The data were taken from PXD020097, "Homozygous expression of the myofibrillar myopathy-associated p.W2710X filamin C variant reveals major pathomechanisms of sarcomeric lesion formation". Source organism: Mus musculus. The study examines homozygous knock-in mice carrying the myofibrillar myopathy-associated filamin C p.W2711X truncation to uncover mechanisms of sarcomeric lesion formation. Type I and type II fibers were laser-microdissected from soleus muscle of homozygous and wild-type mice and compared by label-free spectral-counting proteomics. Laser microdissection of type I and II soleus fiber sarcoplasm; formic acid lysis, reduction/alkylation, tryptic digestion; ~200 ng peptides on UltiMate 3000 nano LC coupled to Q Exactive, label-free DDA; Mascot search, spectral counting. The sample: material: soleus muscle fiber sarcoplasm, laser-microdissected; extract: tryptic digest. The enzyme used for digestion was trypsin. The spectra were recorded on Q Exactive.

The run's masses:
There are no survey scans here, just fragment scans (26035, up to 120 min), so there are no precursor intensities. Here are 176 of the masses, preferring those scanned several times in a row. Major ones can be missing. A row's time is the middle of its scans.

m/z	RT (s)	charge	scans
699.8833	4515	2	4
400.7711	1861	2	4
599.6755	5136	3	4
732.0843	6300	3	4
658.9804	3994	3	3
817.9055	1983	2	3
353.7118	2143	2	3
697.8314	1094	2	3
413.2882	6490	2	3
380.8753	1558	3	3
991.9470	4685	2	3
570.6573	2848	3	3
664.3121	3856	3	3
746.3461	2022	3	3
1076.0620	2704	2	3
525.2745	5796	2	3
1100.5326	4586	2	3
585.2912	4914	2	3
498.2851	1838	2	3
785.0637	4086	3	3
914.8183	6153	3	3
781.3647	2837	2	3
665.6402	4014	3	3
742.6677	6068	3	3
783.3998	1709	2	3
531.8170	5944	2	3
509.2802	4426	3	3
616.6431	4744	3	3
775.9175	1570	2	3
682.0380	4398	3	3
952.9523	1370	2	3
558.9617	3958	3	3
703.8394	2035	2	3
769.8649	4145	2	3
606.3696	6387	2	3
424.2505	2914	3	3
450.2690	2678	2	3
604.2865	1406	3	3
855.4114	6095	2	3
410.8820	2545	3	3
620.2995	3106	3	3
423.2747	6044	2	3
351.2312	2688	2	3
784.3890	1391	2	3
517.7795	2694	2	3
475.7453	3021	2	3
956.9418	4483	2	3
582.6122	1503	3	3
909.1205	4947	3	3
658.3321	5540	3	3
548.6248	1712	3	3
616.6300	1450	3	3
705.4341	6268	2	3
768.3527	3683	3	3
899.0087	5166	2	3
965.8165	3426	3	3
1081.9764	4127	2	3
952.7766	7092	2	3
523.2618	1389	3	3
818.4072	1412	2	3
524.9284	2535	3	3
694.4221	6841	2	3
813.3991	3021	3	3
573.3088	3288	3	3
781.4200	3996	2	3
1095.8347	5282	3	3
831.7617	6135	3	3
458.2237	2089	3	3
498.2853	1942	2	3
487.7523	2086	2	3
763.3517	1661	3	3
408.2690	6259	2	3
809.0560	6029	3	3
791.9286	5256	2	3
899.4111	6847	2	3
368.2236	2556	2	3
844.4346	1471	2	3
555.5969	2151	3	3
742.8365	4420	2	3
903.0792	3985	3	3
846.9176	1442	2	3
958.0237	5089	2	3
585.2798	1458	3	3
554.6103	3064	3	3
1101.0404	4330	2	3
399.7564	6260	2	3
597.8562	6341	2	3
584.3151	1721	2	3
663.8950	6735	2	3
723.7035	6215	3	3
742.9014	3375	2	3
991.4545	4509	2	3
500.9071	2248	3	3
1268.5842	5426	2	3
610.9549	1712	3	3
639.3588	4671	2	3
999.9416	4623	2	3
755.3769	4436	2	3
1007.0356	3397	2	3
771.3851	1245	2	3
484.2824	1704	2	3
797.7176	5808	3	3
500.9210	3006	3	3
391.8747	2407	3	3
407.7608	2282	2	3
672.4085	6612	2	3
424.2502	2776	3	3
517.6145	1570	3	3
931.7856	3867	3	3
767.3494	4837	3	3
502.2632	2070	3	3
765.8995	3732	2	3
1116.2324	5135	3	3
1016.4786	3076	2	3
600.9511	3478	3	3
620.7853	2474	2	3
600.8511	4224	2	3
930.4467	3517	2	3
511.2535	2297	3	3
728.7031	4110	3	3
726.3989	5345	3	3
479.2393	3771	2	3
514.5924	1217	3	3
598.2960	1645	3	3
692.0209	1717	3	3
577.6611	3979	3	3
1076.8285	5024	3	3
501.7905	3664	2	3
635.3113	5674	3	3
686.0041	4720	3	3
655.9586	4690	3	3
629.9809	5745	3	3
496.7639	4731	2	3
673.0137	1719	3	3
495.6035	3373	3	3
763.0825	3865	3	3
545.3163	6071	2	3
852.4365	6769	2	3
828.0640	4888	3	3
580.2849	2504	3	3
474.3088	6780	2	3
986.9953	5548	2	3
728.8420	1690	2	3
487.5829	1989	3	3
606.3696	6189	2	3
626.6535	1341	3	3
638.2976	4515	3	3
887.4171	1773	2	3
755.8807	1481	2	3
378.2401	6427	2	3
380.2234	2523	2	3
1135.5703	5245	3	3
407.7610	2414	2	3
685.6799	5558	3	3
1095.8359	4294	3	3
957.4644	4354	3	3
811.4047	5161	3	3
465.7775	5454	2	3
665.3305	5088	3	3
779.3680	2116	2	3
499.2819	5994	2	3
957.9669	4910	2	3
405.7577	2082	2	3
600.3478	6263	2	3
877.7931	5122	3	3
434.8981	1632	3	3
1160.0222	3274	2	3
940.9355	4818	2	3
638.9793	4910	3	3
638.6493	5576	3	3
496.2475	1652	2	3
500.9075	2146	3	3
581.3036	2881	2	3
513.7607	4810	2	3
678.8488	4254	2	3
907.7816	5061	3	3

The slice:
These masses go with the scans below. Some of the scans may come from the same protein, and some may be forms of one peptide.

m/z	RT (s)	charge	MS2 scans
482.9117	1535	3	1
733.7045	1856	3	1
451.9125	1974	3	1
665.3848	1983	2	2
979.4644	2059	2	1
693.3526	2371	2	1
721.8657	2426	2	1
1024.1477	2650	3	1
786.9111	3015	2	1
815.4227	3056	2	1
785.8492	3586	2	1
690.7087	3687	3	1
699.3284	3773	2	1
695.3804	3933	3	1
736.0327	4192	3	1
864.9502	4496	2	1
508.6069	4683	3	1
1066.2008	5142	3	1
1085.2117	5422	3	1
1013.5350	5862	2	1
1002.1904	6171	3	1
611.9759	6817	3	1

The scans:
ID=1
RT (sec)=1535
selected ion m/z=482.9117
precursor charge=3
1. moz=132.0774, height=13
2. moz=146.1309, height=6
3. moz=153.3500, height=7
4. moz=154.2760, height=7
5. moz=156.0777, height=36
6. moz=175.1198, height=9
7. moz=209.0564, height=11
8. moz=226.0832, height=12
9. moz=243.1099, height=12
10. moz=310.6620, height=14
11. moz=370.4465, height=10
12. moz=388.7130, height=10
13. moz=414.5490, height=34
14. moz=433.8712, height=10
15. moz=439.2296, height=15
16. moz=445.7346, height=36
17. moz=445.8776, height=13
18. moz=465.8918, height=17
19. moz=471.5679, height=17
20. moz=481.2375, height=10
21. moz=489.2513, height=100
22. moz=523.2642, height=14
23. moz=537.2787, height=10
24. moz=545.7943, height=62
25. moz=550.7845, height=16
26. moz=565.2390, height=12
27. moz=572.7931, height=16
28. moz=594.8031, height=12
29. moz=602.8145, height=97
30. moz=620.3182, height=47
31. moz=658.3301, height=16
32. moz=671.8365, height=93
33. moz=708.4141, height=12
Assignments: 175.1198 is y_1+ +R, 523.2642 is y_4+ +SFN, 620.3182 is y_5+ +P, 310.6620 is y_5++, 388.7130 is y_6++ +R, 445.7346 is y_7++ +N, 489.2513 is y_8++ +S, 545.7943 is y_9++ +L, 602.8145 is y_10++ +N, 243.1099 is b_2+ +NQ, 537.2787 is y_9-NH3++, 658.3301 is y_11-NH3++, 226.0832 is b_2-NH3+
Ranking:
1. NQNLSNRPSFNR, probability 99%

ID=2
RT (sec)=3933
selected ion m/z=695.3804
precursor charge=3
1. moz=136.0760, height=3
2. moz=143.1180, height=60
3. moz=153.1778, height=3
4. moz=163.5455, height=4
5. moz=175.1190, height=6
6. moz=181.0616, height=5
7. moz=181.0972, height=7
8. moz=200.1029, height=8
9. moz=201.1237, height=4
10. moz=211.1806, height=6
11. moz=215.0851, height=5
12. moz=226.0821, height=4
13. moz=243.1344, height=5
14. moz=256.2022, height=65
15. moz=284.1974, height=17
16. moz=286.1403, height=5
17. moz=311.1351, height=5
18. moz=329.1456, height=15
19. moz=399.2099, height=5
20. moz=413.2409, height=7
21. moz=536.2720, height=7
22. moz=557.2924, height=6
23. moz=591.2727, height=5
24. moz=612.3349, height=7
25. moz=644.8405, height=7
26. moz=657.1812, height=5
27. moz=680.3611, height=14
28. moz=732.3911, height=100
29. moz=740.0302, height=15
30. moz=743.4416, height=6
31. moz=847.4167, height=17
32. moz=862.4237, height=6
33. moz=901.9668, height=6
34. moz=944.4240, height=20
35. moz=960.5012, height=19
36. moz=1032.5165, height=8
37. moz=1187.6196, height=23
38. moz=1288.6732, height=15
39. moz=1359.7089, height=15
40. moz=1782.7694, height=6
Assignments: 175.1190 is y_1+ +R, 399.2099 is y_3+ +SH, 536.2720 is y_4+ +H, 732.3911 is y_6+ +PV, 847.4167 is y_7+ +D, 960.5012 is y_8+ +I, 1187.6196 is y_11+ +GGI, 1288.6732 is y_12+ +T, 644.8405 is y_12++, 1359.7089 is y_13+ +A, 680.3611 is y_13++, 284.1974 is b_2+ +[+57.0215]-LL, 413.2409 is b_3+ +E, 612.3349 is b_5+ +AQ, 557.2924 is y_10-NH3++, 143.1180 is a_1+, 256.2022 is a_2+, 200.1029 is int. AQ, 243.1344 is int. LE, 311.1351 is int. EAQ-H2O, 329.1456 is int. EAQ
Ranking:
1. [+57.0215]-LLEAQIATGGIIDPVHSHR, probability 70%

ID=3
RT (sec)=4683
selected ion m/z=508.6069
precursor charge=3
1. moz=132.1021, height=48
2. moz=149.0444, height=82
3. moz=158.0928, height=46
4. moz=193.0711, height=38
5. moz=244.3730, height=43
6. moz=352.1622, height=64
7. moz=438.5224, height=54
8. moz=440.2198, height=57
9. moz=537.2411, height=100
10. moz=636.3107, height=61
Assignments: 132.1021 is y_1+ +L, 537.2411 is b_5+, 636.3107 is b_6+ +V, 440.2198 is b_8++ +KD, 158.0928 is a_2+, 352.1622 is int. VHD
Ranking:
1. [+57.0215]-GAVHDVKDVLDSVL, probability 25%
2. GAVH[+57.0215]DVKDVLDSVL, probability 10%

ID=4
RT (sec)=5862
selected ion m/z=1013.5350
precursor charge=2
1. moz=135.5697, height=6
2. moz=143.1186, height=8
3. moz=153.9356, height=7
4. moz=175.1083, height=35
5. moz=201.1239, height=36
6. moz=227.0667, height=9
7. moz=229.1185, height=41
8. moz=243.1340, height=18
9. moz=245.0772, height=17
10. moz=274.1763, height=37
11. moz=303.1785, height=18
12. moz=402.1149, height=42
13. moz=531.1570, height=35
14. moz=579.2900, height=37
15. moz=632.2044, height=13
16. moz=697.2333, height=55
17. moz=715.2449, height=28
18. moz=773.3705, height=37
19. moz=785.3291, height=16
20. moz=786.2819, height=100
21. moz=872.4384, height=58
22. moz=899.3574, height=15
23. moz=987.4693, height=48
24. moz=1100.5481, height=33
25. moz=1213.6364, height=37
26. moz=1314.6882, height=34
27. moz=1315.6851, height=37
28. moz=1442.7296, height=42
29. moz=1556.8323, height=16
Assignments: 303.1785 is y_2+ +QR, 579.2900 is y_4+ +FE, 773.3705 is y_5+ +H[+57.0215], 872.4384 is y_6+ +V, 987.4693 is y_7+ +D, 1100.5481 is y_8+ +I, 1213.6364 is y_9+ +L, 1314.6882 is y_10+ +T, 1442.7296 is y_11+ +Q, 229.1185 is b_2+ +DL, 201.1239 is a_2+, 243.1340 is int. LE, 1315.6851 is y_10+ iso1
Ranking:
1. DLLELQTLIDVH[+57.0215]FEQR, probability 75%

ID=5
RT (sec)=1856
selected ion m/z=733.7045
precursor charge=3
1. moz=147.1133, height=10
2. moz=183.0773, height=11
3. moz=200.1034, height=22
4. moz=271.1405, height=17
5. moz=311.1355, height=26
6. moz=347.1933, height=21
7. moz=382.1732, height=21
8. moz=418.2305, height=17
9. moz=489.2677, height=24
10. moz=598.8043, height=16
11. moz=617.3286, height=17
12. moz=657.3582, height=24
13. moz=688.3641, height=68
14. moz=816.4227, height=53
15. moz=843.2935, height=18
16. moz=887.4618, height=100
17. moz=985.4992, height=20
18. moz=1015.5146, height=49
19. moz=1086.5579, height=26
Assignments: 147.1133 is y_1+ +K, 347.1933 is y_3+ +AE, 418.2305 is y_4+ +A, 489.2677 is y_5+ +A, 617.3286 is y_6+ +Q, 688.3641 is y_7+ +A, 816.4227 is y_8+ +Q, 887.4618 is y_9+ +A, 1015.5146 is y_10+ +Q, 1086.5579 is y_11+ +A, 657.3582 is b_6+, 985.4992 is b_9+ +EQA, 598.8043 is y_12-H2O++, 200.1034 is int. QA, 271.1405 is int. AQA
Ranking:
1. LKQSAEEQAQAQAQAQAAAEK, probability 99%

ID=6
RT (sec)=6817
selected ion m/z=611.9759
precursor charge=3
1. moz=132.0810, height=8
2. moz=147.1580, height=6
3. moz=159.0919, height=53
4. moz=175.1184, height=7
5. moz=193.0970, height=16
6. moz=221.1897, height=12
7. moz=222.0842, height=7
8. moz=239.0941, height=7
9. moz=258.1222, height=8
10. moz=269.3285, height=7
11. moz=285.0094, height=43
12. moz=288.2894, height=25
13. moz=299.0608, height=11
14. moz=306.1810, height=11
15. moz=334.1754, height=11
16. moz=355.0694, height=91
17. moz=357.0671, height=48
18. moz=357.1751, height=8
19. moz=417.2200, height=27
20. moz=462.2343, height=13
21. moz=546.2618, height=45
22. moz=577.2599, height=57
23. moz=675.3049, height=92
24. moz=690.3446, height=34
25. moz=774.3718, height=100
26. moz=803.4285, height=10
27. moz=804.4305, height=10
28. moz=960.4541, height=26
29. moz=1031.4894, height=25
Assignments: 175.1184 is y_1+ +R, 417.2200 is y_3+ +NQ, 546.2618 is y_4+ +E, 675.3049 is y_5+ +E, 774.3718 is y_6+ +V, 960.4541 is y_7+ +W, 1031.4894 is y_8+ +A, 334.1754 is b_2+ +[+57.0215]-YL, 462.2343 is b_3+ +Q, 577.2599 is b_4+ +D, 690.3446 is b_5+ +L, 803.4285 is b_6+ +L, 193.0970 is a_1+, 306.1810 is a_2+, 258.1222 is int. AW, 357.1751 is int. LQD, 159.0919 is imm(W), 804.4305 is b_6+ iso1
Ranking:
1. [+57.0215]-YLQDLLAWVEENQR, probability 75%

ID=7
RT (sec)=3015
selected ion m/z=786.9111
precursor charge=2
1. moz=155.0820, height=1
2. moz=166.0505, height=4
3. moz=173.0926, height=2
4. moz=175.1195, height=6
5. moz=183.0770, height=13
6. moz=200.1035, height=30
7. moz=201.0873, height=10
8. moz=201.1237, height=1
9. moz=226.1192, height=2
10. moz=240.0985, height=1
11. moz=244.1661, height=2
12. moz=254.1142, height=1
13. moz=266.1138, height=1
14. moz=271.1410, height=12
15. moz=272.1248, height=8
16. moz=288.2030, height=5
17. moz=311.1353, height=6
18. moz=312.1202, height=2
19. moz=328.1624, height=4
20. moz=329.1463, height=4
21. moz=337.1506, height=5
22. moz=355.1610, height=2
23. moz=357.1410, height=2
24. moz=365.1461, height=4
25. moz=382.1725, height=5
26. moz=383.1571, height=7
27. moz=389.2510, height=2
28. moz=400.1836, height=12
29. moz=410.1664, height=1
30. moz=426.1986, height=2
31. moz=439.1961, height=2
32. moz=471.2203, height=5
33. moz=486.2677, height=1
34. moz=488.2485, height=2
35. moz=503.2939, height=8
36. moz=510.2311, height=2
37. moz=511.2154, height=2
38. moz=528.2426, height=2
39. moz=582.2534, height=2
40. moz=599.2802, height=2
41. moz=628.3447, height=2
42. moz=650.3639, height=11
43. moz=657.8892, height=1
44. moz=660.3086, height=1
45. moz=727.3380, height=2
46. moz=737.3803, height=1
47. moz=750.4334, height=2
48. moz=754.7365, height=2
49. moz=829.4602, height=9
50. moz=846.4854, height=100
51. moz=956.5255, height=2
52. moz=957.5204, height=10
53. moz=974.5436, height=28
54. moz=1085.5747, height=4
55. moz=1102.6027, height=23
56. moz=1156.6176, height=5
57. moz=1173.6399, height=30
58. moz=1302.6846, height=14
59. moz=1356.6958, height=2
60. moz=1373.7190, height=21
Assignments: 175.1195 is y_1+ +R, 288.2030 is y_2+ +L, 389.2510 is y_3+ +T, 503.2939 is y_4+ +N, 650.3639 is y_5+ +F, 846.4854 is y_7+ +PV, 974.5436 is y_8+ +Q, 1102.6027 is y_9+ +Q, 1173.6399 is y_10+ +A, 1302.6846 is y_11+ +E, 1373.7190 is y_12+ +A, 200.1035 is b_2+ +AQ, 271.1410 is b_3+ +A, 400.1836 is b_4+ +E, 471.2203 is b_5+ +A, 599.2802 is b_6+ +Q, 727.3380 is b_7+ +Q, 486.2677 is y_4-NH3+, 829.4602 is y_7-NH3+, 956.5255 is y_8-H2O+, 957.5204 is y_8-NH3+, 1085.5747 is y_9-NH3+, 1156.6176 is y_10-NH3+, 1356.6958 is y_12-NH3+, 183.0770 is b_2-NH3+, 254.1142 is b_3-NH3+, 382.1725 is b_4-H2O+, 383.1571 is b_4-NH3+, 582.2534 is b_6-NH3+, 173.0926 is int. AE-CO, 201.0873 is int. AE, 226.1192 is int. QP, 272.1248 is int. AEA, 311.1353 is int. QAE-H2O, 328.1624 is int. AQQ, 329.1463 is int. QAE
Ranking:
1. AQAEAQQPVFNTLR, probability 99%

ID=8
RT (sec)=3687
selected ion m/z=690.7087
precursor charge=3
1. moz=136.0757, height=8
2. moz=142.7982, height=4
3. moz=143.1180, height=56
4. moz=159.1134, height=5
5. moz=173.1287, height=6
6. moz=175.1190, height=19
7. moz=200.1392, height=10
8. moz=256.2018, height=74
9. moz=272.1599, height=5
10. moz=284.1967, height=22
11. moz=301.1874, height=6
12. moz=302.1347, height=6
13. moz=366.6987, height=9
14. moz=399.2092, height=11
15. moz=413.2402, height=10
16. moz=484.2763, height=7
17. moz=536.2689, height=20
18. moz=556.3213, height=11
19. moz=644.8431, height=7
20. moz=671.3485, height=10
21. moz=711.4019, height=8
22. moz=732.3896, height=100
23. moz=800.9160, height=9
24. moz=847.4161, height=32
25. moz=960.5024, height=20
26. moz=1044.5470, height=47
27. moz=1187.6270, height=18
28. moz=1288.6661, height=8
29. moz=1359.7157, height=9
Assignments: 175.1190 is y_1+ +R, 399.2092 is y_3+ +SH, 536.2689 is y_4+ +H, 732.3896 is y_6+ +PV, 366.6987 is y_6++, 847.4161 is y_7+ +D, 960.5024 is y_8+ +I, 1187.6270 is y_11+ +GGI, 1288.6661 is y_12+ +T, 644.8431 is y_12++, 1359.7157 is y_13+ +A, 284.1967 is b_2+ +[+57.0215]-LL, 413.2402 is b_3+ +E, 484.2763 is b_4+ +A, 711.4019 is b_6+ +QV, 671.3485 is y_13-H2O++, 143.1180 is a_1+, 256.2018 is a_2+, 272.1599 is int. VAT
Ranking:
1. [+57.0215]-LLEAQVATGGIIDPVHSHR, probability 70%

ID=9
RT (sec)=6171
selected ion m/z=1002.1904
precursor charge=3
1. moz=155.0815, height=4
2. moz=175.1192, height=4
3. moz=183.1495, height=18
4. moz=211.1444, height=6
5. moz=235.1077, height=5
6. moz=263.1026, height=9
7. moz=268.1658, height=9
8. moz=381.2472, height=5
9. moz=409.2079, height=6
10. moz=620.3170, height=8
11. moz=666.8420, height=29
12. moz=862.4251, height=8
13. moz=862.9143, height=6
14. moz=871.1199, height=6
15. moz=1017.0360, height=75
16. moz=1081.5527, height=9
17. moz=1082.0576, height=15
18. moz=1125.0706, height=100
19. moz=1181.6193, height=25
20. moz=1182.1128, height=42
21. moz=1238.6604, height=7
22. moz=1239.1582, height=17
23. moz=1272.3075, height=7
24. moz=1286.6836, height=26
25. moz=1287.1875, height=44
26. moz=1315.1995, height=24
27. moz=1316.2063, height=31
Assignments: 175.1192 is y_1+ +R, 620.3170 is y_5+, 666.8420 is y_11++, 862.4251 is y_14++ +LYN[+0.9840], 1017.0360 is y_17++ +PLV, 1081.5527 is y_18++ +E, 1125.0706 is y_19++ +S, 1181.6193 is y_20++ +L, 1286.6836 is y_22++ +PL, 1315.1995 is y_23++ +G, 263.1026 is b_2+ +FD, 235.1077 is a_2+, 155.0815 is int. GP, 183.1495 is int. PL-CO, 211.1444 is int. PL, 268.1658 is int. LGP, 381.2472 is int. LGPL, 1082.0576 is y_18++ iso1, 1182.1128 is y_20++ iso1, 1287.1875 is y_22++ iso1
Ranking:
1. FDLGPLLSEPLVLYN[+0.9840]QNLSNRPSFNR, probability 75%
2. FDLGPLLSEPLVLYNQN[+0.9840]LSNRPSFNR, probability 5%
3. FDLGPLLSEPLVLYNQNLSN[+0.9840]RPSFNR, probability 5%

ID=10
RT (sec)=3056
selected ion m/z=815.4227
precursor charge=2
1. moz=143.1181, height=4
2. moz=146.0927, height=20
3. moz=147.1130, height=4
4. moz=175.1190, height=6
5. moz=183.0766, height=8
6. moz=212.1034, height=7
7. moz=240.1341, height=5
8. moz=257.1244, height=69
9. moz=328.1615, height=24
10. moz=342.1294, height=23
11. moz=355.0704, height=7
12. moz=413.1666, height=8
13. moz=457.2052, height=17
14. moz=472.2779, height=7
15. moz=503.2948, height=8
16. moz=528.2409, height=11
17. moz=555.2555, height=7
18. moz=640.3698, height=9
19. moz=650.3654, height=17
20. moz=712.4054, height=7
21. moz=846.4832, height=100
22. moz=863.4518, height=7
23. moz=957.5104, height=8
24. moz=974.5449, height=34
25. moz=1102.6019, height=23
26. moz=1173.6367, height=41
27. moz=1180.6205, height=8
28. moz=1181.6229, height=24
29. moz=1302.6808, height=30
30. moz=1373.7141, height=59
Relative to scan 7, the neutral mass is about 57.02 Da heavier. Recurring here: that scan's y_4+, y_5+, y_7+, y_8+, y_9+, y_10+, y_11+ and y_12+. Moved by the same mass: that scan's b_2+ to 257.1244, b_3+ to 328.1615, b_4+ to 457.2052, b_5+ to 528.2409.
Assignments: 175.1190 is y_1+ +R, 503.2948 is y_4+ +NTL, 650.3654 is y_5+ +F, 846.4832 is y_7+ +PV, 974.5449 is y_8+ +Q, 1102.6019 is y_9+ +Q, 1173.6367 is y_10+ +A, 1302.6808 is y_11+ +E, 1373.7141 is y_12+ +A, 257.1244 is b_2+ +[+57.0215]-AQ, 328.1615 is b_3+ +A, 457.2052 is b_4+ +E, 528.2409 is b_5+ +A, 957.5104 is y_8-NH3+
Ranking:
1. [+57.0215]-AQAEAQQPVFNTLR, probability 70%

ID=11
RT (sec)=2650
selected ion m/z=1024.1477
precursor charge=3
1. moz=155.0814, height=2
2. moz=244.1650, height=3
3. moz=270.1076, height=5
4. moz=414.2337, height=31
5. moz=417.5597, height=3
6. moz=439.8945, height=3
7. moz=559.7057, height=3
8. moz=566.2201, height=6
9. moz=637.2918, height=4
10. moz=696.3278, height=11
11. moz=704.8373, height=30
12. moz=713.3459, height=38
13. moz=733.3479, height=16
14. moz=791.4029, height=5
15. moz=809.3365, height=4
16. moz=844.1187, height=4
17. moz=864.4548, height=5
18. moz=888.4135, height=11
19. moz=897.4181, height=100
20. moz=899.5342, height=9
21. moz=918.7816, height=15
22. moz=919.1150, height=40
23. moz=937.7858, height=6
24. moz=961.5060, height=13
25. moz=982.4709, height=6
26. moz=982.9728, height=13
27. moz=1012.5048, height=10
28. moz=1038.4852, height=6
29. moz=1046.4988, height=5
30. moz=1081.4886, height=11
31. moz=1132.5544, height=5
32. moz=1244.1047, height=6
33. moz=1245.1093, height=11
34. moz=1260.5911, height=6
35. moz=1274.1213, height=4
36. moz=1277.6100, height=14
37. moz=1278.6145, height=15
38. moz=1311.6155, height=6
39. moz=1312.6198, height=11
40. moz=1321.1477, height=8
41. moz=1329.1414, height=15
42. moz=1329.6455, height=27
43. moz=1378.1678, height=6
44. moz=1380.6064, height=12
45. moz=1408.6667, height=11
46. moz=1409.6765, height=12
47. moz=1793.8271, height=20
Assignments: 244.1650 is y_2+ +PK, 414.2337 is y_4+ +P[+15.9949]G, 713.3459 is y_7+ +P[+15.9949]GE, 1012.5048 is y_10+ +NGK, 1311.6155 is y_13+ +P[+15.9949]GE, 1408.6667 is y_14+ +P, 704.8373 is y_14++, 733.3479 is y_15++ +G, 1793.8271 is y_19+, 897.4181 is y_19++, 982.4709 is y_21++ +GI, 1046.4988 is y_22++ +Q, 1244.1047 is y_26++, 1329.1414 is y_28++ +P[+15.9949]G, 937.7858 is y_30+++ +GP, 809.3365 is b_9+, 1277.6100 is b_14+, 888.4135 is y_19-H2O++, 566.2201 is b_7-H2O+, 1260.5911 is b_14-NH3+, 155.0814 is int. GP, 982.9728 is y_21++ iso1, 1278.6145 is b_14+ iso1, 1329.6455 is y_28++ iso1, 1409.6765 is y_14+ iso1
Ranking:
1. GDSGPP[+15.9949]GPQGLQGIP[+15.9949]GTGGPP[+15.9949]GENGKP[+15.9949]GEP[+15.9949]GPK, probability 35%

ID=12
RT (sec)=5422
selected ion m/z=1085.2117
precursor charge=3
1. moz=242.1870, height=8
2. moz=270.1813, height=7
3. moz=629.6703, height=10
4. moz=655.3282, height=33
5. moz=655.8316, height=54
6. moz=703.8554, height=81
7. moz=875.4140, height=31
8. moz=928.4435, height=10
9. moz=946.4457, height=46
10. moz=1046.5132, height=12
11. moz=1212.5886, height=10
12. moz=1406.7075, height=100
Assignments: 1212.5886 is y_11+, 655.3282 is y_12++ +P, 1406.7075 is y_13+ +P, 703.8554 is y_13++, 270.1813 is b_2+ +[+57.0215]-VL, 875.4140 is b_9+, 946.4457 is b_10+ +A, 928.4435 is b_10-H2O+, 242.1870 is a_2+
Ranking:
1. [+57.0215]-VLSGSSSEAAVPSVC[+57.0215]FLVPPPNQEAQEAVAR, probability 40%

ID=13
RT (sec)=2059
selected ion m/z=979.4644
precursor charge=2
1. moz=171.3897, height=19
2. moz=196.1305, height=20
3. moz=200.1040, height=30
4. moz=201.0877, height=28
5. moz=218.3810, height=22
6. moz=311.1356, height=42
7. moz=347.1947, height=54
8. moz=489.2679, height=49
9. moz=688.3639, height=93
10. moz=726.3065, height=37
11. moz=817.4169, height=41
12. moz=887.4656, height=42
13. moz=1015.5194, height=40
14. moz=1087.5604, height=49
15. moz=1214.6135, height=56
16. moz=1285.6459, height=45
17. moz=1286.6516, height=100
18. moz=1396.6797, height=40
Compared with scan 5, this peptide measures about 241.18 Da lighter. Shared peaks include scan 5's y_3+, y_5+, y_7+, y_9+ and y_10+.
Assignments: 347.1947 is y_3+ +AEK, 489.2679 is y_5+ +AA, 688.3639 is y_7+ +AQ, 887.4656 is y_9+ +AQ, 1015.5194 is y_10+ +Q, 1214.6135 is y_12+ +QA, 1285.6459 is y_13+ +A, 1396.6797 is y_14-NH3+, 726.3065 is b_7-H2O+, 200.1040 is int. QA, 201.0877 is int. AE
Ranking:
1. QSAEEQAQAQAQAQAAAEK, probability 90%

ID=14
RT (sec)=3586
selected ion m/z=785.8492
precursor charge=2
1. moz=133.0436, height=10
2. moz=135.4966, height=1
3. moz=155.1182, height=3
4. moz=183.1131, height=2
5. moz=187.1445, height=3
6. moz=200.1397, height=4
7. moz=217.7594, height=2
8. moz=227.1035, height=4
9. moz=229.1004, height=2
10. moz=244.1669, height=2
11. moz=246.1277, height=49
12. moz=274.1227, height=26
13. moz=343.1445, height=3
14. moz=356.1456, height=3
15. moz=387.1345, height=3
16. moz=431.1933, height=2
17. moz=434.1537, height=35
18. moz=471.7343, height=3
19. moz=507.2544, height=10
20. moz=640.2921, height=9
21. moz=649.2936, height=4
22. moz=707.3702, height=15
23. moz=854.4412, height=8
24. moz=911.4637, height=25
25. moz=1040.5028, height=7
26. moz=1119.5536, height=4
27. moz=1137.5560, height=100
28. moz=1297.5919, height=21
Assignments: 507.2544 is y_5+, 707.3702 is y_7+ +SL, 854.4412 is y_8+ +F, 911.4637 is y_9+ +G, 1040.5028 is y_10+ +E, 1137.5560 is y_11+ +P, 1297.5919 is y_12+ +C[+57.0215], 649.2936 is y_12++, 274.1227 is b_2+ +C[+57.0215]L, 434.1537 is b_3+ +C[+57.0215], 1119.5536 is y_11-H2O+, 640.2921 is y_12-H2O++, 133.0436 is a_1+, 246.1277 is a_2+, 227.1035 is int. PE, 387.1345 is int. C[+57.0215]PE, 431.1933 is int. PEGF
Ranking:
1. C[+57.0215]LC[+57.0215]PEGFSLSSTGR, probability 90%

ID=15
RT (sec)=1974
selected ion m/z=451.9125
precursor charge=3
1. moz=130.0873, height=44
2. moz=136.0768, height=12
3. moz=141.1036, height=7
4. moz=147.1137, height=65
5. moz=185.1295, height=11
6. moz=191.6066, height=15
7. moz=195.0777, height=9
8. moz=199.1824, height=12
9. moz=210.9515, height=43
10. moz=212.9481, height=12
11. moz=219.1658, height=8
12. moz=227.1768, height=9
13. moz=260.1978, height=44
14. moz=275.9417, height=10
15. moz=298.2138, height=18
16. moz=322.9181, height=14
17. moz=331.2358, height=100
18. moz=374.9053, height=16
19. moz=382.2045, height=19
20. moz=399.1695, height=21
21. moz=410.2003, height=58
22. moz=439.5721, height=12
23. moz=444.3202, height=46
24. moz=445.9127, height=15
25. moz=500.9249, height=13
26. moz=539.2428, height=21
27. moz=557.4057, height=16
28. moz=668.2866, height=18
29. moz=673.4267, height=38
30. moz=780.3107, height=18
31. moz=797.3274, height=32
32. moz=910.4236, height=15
Assignments: 147.1137 is y_1+ +K, 260.1978 is y_2+ +L, 331.2358 is y_3+ +A, 444.3202 is y_4+ +I, 557.4057 is y_5+ +L, 410.2003 is b_3+ +KKE[+23.9581], 539.2428 is b_4+ +E, 668.2866 is b_5+ +E, 797.3274 is b_6+ +E, 399.1695 is b_6++, 130.0873 is y_1-NH3+, 780.3107 is b_6-NH3+, 382.2045 is a_3+, 445.9127 is precursor-H2O+++, 185.1295 is int. IA, 199.1824 is int. LI-CO, 227.1768 is int. LI, 298.2138 is int. LIA
Ranking:
1. KKEEEELIALK with an aluminium ion in place of three protons (+23.958 Da) (unlocalised), probability 90%

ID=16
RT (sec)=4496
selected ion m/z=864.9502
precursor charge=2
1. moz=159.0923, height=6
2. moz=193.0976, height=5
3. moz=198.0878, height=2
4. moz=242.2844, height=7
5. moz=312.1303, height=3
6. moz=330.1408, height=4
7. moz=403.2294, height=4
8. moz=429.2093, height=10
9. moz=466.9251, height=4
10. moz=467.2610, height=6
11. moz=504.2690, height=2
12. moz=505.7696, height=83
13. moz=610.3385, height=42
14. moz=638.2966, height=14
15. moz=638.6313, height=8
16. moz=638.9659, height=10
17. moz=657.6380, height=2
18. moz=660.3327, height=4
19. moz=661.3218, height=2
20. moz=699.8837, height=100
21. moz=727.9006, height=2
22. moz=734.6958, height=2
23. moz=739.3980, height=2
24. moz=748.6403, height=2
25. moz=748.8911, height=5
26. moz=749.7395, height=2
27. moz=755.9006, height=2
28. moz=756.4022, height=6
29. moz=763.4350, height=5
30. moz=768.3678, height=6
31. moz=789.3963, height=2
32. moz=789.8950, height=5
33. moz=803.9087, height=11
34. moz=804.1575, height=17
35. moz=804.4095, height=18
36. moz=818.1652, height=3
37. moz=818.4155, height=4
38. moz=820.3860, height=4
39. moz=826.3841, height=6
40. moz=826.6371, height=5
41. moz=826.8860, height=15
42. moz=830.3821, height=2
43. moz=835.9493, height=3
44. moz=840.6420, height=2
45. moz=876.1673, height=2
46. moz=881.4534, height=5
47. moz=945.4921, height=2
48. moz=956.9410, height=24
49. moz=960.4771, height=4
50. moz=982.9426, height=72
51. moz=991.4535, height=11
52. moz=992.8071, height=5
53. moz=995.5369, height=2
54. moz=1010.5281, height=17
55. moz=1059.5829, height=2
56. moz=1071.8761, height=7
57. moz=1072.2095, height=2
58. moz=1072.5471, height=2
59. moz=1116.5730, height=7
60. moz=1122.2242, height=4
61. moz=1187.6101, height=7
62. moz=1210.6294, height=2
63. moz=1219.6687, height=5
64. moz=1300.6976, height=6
Assignments: 403.2294 is y_4+, 661.3218 is y_6+ +EE, 960.4771 is y_8+ +WL, 1116.5730 is y_10+ +GV, 1187.6101 is y_11+ +A, 1300.6976 is y_12+ +I, 330.1408 is b_3+ +[+57.0215]-GTN, 429.2093 is b_4+ +V, 756.4022 is y_7-H2O+, 748.8911 is y_14-NH3++, 198.0878 is b_2-H2O+, 312.1303 is b_3-H2O+, 159.0923 is imm(W)
Ranking:
1. [+57.0215]-GTNVIAGVWLEEAGQK, probability 40%

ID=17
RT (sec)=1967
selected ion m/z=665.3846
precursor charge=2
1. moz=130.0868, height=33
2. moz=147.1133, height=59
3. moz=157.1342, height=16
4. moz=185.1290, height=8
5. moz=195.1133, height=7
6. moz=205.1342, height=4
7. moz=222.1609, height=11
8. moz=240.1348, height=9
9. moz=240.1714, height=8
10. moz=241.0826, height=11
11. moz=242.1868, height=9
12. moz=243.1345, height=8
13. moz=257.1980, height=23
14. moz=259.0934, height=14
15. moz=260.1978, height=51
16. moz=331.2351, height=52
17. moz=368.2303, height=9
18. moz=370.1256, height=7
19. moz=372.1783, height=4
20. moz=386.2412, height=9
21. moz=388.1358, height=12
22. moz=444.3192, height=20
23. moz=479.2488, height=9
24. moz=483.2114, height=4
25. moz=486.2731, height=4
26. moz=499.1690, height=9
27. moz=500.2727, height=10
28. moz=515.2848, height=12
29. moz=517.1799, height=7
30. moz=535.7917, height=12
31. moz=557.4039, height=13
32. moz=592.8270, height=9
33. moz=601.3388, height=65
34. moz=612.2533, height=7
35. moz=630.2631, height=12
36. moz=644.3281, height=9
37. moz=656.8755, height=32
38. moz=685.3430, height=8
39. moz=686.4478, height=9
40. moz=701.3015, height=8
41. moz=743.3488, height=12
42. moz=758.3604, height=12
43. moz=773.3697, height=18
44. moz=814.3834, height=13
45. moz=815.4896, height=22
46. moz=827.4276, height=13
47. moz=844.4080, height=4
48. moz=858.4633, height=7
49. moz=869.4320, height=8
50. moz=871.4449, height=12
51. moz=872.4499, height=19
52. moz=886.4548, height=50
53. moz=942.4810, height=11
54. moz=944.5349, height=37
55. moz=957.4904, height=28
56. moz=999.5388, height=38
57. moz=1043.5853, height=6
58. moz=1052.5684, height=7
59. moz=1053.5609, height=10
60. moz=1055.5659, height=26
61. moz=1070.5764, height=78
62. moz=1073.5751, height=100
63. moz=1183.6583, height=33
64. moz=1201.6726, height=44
Compared with scan 15, this peptide measures about 23.96 Da lighter. The peaks in common include scan 15's y_1+, y_2+, y_3+, y_4+ and y_5+. Moved by the same mass: scan 15's b_3+ to 386.2412, b_4+ to 515.2848, b_5+ to 644.3281, b_6+ to 773.3697.
Assignments: 147.1133 is y_1+ +K, 260.1978 is y_2+ +L, 331.2351 is y_3+ +A, 444.3192 is y_4+ +I, 557.4039 is y_5+ +L, 686.4478 is y_6+ +E, 815.4896 is y_7+ +E, 944.5349 is y_8+ +E, 1073.5751 is y_9+ +E, 1201.6726 is y_10+ +K, 601.3388 is y_10++, 257.1980 is b_2+ +KK, 386.2412 is b_3+ +E, 515.2848 is b_4+ +E, 644.3281 is b_5+ +E, 773.3697 is b_6+ +E, 886.4548 is b_7+ +L, 999.5388 is b_8+ +I, 500.2727 is b_8++, 1070.5764 is b_9+ +A, 535.7917 is b_9++, 1183.6583 is b_10+ +L, 130.0868 is y_1-NH3+, 242.1868 is y_2-H2O+, 1055.5659 is y_9-H2O+, 592.8270 is y_10-NH3++, 240.1714 is b_2-NH3+, 368.2303 is b_3-H2O+, 869.4320 is b_7-NH3+, 1052.5684 is b_9-H2O+, 858.4633 is a_7+, 656.8755 is precursor-NH3++, 157.1342 is int. IA-CO, 185.1290 is int. IA, 241.0826 is int. EE-H2O, 243.1345 is int. EL, 259.0934 is int. EE, 370.1256 is int. EEE-H2O, 372.1783 is int. EEL, 388.1358 is int. EEE, 517.1799 is int. EEEE
Ranking:
1. KKEEEELIALK, probability 99%

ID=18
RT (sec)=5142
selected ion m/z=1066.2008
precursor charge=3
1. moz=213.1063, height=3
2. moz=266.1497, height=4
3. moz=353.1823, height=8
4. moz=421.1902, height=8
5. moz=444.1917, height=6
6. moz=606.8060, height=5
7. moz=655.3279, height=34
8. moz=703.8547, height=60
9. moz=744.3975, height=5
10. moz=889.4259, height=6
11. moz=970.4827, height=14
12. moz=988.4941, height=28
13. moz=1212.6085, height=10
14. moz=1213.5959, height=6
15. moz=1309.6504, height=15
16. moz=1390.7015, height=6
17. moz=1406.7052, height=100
Assignments: 744.3975 is y_7+, 606.8060 is y_11++, 1309.6504 is y_12+ +P, 655.3279 is y_12++, 1406.7052 is y_13+ +P, 703.8547 is y_13++, 889.4259 is b_10+, 988.4941 is b_11+ +V, 970.4827 is b_11-H2O+, 421.1902 is int. C[+57.0215]FL, 444.1917 is int. PSVC[+57.0215]
Ranking:
1. VLSGSSSEAAVPSVC[+57.0215]FLVPPPNQEAQEAVAR, probability 60%

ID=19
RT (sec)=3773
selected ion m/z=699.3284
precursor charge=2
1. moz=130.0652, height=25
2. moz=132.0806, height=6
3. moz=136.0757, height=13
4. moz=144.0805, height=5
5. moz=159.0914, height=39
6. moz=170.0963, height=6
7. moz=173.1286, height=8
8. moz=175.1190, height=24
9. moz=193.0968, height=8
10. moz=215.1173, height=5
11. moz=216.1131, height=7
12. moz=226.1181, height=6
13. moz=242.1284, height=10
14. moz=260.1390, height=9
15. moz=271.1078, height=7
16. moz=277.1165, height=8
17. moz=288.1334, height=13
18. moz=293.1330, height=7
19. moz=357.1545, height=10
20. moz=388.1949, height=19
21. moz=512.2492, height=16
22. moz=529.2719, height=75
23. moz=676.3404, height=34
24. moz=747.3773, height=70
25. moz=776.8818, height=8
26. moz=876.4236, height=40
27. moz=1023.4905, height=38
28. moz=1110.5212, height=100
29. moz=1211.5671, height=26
Assignments: 175.1190 is y_1+ +R, 529.2719 is y_4+ +PQE, 676.3404 is y_5+ +F, 747.3773 is y_6+ +A, 876.4236 is y_7+ +E, 1023.4905 is y_8+ +F, 512.2492 is y_8++, 1110.5212 is y_9+ +S, 1211.5671 is y_10+ +T, 288.1334 is b_2+ +WT, 357.1545 is b_3-H2O+, 260.1390 is a_2+, 226.1181 is int. PQ, 277.1165 is int. FE, 159.0914 is imm(W)
Ranking:
1. WTSFEAFPQER, probability 99%

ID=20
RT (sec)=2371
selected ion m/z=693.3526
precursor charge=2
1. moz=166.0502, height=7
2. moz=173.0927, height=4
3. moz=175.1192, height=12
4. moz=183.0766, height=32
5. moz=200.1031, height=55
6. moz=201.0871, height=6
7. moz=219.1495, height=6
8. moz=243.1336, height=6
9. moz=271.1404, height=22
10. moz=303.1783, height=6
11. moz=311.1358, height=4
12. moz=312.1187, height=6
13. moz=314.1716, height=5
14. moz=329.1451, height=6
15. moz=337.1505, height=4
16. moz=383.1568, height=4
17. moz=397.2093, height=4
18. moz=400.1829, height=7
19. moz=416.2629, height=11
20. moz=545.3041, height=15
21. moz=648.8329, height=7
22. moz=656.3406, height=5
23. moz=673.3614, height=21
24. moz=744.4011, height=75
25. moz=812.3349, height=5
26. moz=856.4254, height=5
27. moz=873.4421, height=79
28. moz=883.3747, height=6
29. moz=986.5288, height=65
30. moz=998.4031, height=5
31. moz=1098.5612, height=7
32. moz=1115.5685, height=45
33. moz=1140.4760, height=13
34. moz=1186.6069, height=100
Assignments: 175.1192 is y_1+ +R, 303.1783 is y_2+ +Q, 416.2629 is y_3+ +L, 545.3041 is y_4+ +E, 673.3614 is y_5+ +Q, 744.4011 is y_6+ +A, 873.4421 is y_7+ +E, 986.5288 is y_8+ +L, 1115.5685 is y_9+ +E, 1186.6069 is y_10+ +A, 200.1031 is b_2+ +AQ, 271.1404 is b_3+ +A, 400.1829 is b_4+ +E, 656.3406 is y_5-NH3+, 648.8329 is y_11-H2O++, 183.0766 is b_2-NH3+, 383.1568 is b_4-NH3+, 173.0927 is int. AE-CO, 201.0871 is int. AE, 243.1336 is int. EL, 311.1358 is int. QAE-H2O, 314.1716 is int. AEL, 329.1451 is int. QAE
Ranking:
1. AQAELEAQELQR, probability 99%

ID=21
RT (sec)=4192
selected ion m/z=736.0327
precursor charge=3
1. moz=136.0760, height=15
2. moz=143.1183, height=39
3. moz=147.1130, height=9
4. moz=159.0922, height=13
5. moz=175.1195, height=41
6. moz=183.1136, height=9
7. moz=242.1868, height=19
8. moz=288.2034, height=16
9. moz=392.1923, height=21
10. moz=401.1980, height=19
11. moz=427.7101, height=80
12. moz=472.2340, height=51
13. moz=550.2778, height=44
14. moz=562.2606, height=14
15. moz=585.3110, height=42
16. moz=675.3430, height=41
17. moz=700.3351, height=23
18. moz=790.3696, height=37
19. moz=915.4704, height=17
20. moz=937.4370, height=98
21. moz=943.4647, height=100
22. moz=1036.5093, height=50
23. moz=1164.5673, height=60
Assignments: 175.1195 is y_1+ +R, 562.2606 is y_5+, 675.3430 is y_6+ +I, 790.3696 is y_7+ +D, 937.4370 is y_8+ +F, 1036.5093 is y_9+ +V, 1164.5673 is y_11+ +GA, 585.3110 is b_6+, 700.3351 is b_7+ +D, 401.1980 is b_8++ +T, 943.4647 is b_10+ +AA, 472.2340 is b_10++, 550.2778 is b_12++ +VG, 392.1923 is b_8-H2O++, 427.7101 is b_9-H2O++, 915.4704 is a_10+
Ranking:
1. [+57.0215]-RGTGGVDTAAVGAVFDISNADR, probability 70%

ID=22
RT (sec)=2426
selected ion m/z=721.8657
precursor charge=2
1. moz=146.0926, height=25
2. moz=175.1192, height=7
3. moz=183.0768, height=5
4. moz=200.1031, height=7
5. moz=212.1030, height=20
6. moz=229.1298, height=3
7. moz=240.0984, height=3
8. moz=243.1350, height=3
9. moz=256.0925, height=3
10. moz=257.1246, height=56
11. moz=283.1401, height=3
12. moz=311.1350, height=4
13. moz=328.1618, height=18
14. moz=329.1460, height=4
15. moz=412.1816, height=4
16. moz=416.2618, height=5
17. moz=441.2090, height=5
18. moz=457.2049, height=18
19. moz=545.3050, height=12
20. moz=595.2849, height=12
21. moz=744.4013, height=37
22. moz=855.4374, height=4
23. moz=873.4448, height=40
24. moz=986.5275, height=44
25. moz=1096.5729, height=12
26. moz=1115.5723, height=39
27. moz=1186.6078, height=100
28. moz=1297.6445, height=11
Relative to scan 20, the neutral mass is about 57.03 Da heavier. The peaks in common include that scan's y_1+, y_3+, y_4+, y_6+, y_7+, y_8+, y_9+ and y_10+. Shifted by that mass: scan 20's b_2+ to 257.1246, b_3+ to 328.1618, b_4+ to 457.2049.
Assignments: 175.1192 is y_1+ +R, 416.2618 is y_3+ +LQ, 545.3050 is y_4+ +E, 744.4013 is y_6+ +AQ, 873.4448 is y_7+ +E, 986.5275 is y_8+ +L, 1115.5723 is y_9+ +E, 1186.6078 is y_10+ +A, 257.1246 is b_2+ +[+57.0215]-AQ, 328.1618 is b_3+ +A, 457.2049 is b_4+ +E, 855.4374 is y_7-H2O+, 1297.6445 is y_11-NH3+, 240.0984 is b_2-NH3+, 311.1350 is b_3-NH3+, 229.1298 is a_2+, 200.1031 is int. QA, 243.1350 is int. EL, 329.1460 is int. QAE
Ranking:
1. [+57.0215]-AQAELEAQELQR, probability 70%

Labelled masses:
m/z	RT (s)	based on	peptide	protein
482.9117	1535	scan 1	NQNLSNRPSFNR	Myoz1
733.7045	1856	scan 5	LKQSAEEQAQAQAQAQAAAEK	Plec
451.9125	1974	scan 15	KKEEEELIALK + an aluminium ion in place of three protons (+23.958 Da) (site open)	Tnnt1 (or a close relative)
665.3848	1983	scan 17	KKEEEELIALK	Tnnt1 (or a close relative)
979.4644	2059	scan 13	QSAEEQAQAQAQAQAAAEK	Plec
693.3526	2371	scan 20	AQAELEAQELQR	Plec
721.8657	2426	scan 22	[+57.0215]-AQAELEAQELQR (uncertain)	Plec, if the peptide is right
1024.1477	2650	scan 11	GDSGPP[+15.9949]GPQGLQGIP[+15.9949]GTGGPP[+15.9949]GENGKP[+15.9949]GEP[+15.9949]GPK (only a guess)	Col3a1, if the peptide is right
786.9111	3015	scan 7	AQAEAQQPVFNTLR	Plec
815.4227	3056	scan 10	[+57.0215]-AQAEAQQPVFNTLR (uncertain)	Plec, if the peptide is right
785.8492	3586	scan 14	C[+57.0215]LC[+57.0215]PEGFSLSSTGR	Fbn1
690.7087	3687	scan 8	[+57.0215]-LLEAQVATGGIIDPVHSHR (uncertain)	Plec, if the peptide is right
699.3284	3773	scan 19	WTSFEAFPQER	Klhl40
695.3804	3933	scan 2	[+57.0215]-LLEAQIATGGIIDPVHSHR (uncertain)	Plec (or a close relative), if the peptide is right
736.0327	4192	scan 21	[+57.0215]-RGTGGVDTAAVGAVFDISNADR (uncertain)	Ckm, if the peptide is right
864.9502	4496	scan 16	[+57.0215]-GTNVIAGVWLEEAGQK (only a guess)	Plec, if the peptide is right
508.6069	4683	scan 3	[+57.0215]-GAVHDVKDVLDSVL (only a guess)	DCD of Homo sapiens, a contaminant, if the peptide is right
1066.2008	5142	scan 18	VLSGSSSEAAVPSVC[+57.0215]FLVPPPNQEAQEAVAR (uncertain)	Plec, if the peptide is right
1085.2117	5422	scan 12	[+57.0215]-VLSGSSSEAAVPSVC[+57.0215]FLVPPPNQEAQEAVAR (only a guess)	Plec, if the peptide is right
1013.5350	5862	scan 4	DLLELQTLIDVH[+57.0215]FEQR (uncertain)	Tnnt1, if the peptide is right
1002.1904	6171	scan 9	FDLGPLLSEPLVLYN[+0.9840]QNLSNRPSFNR (site uncertain)	Myoz1
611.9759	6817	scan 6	[+57.0215]-YLQDLLAWVEENQR (uncertain)	Plec, if the peptide is right

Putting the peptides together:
- Scans 1 and 9: 2 peptides of Myozenin-1 (Myoz1, Q9JK37). These scans cover residues 242-267 of its 296 residues.
- Scans 5, 7, 13 and 20: 4 peptides of Plectin (Plec, Q9QXS1). These scans cover residues 1282-1295, 1529-1540 and 2262-2282 of its 4691 residues. Scans 2, 6, 8, 10, 12, 16, 18 and 22 may belong here too.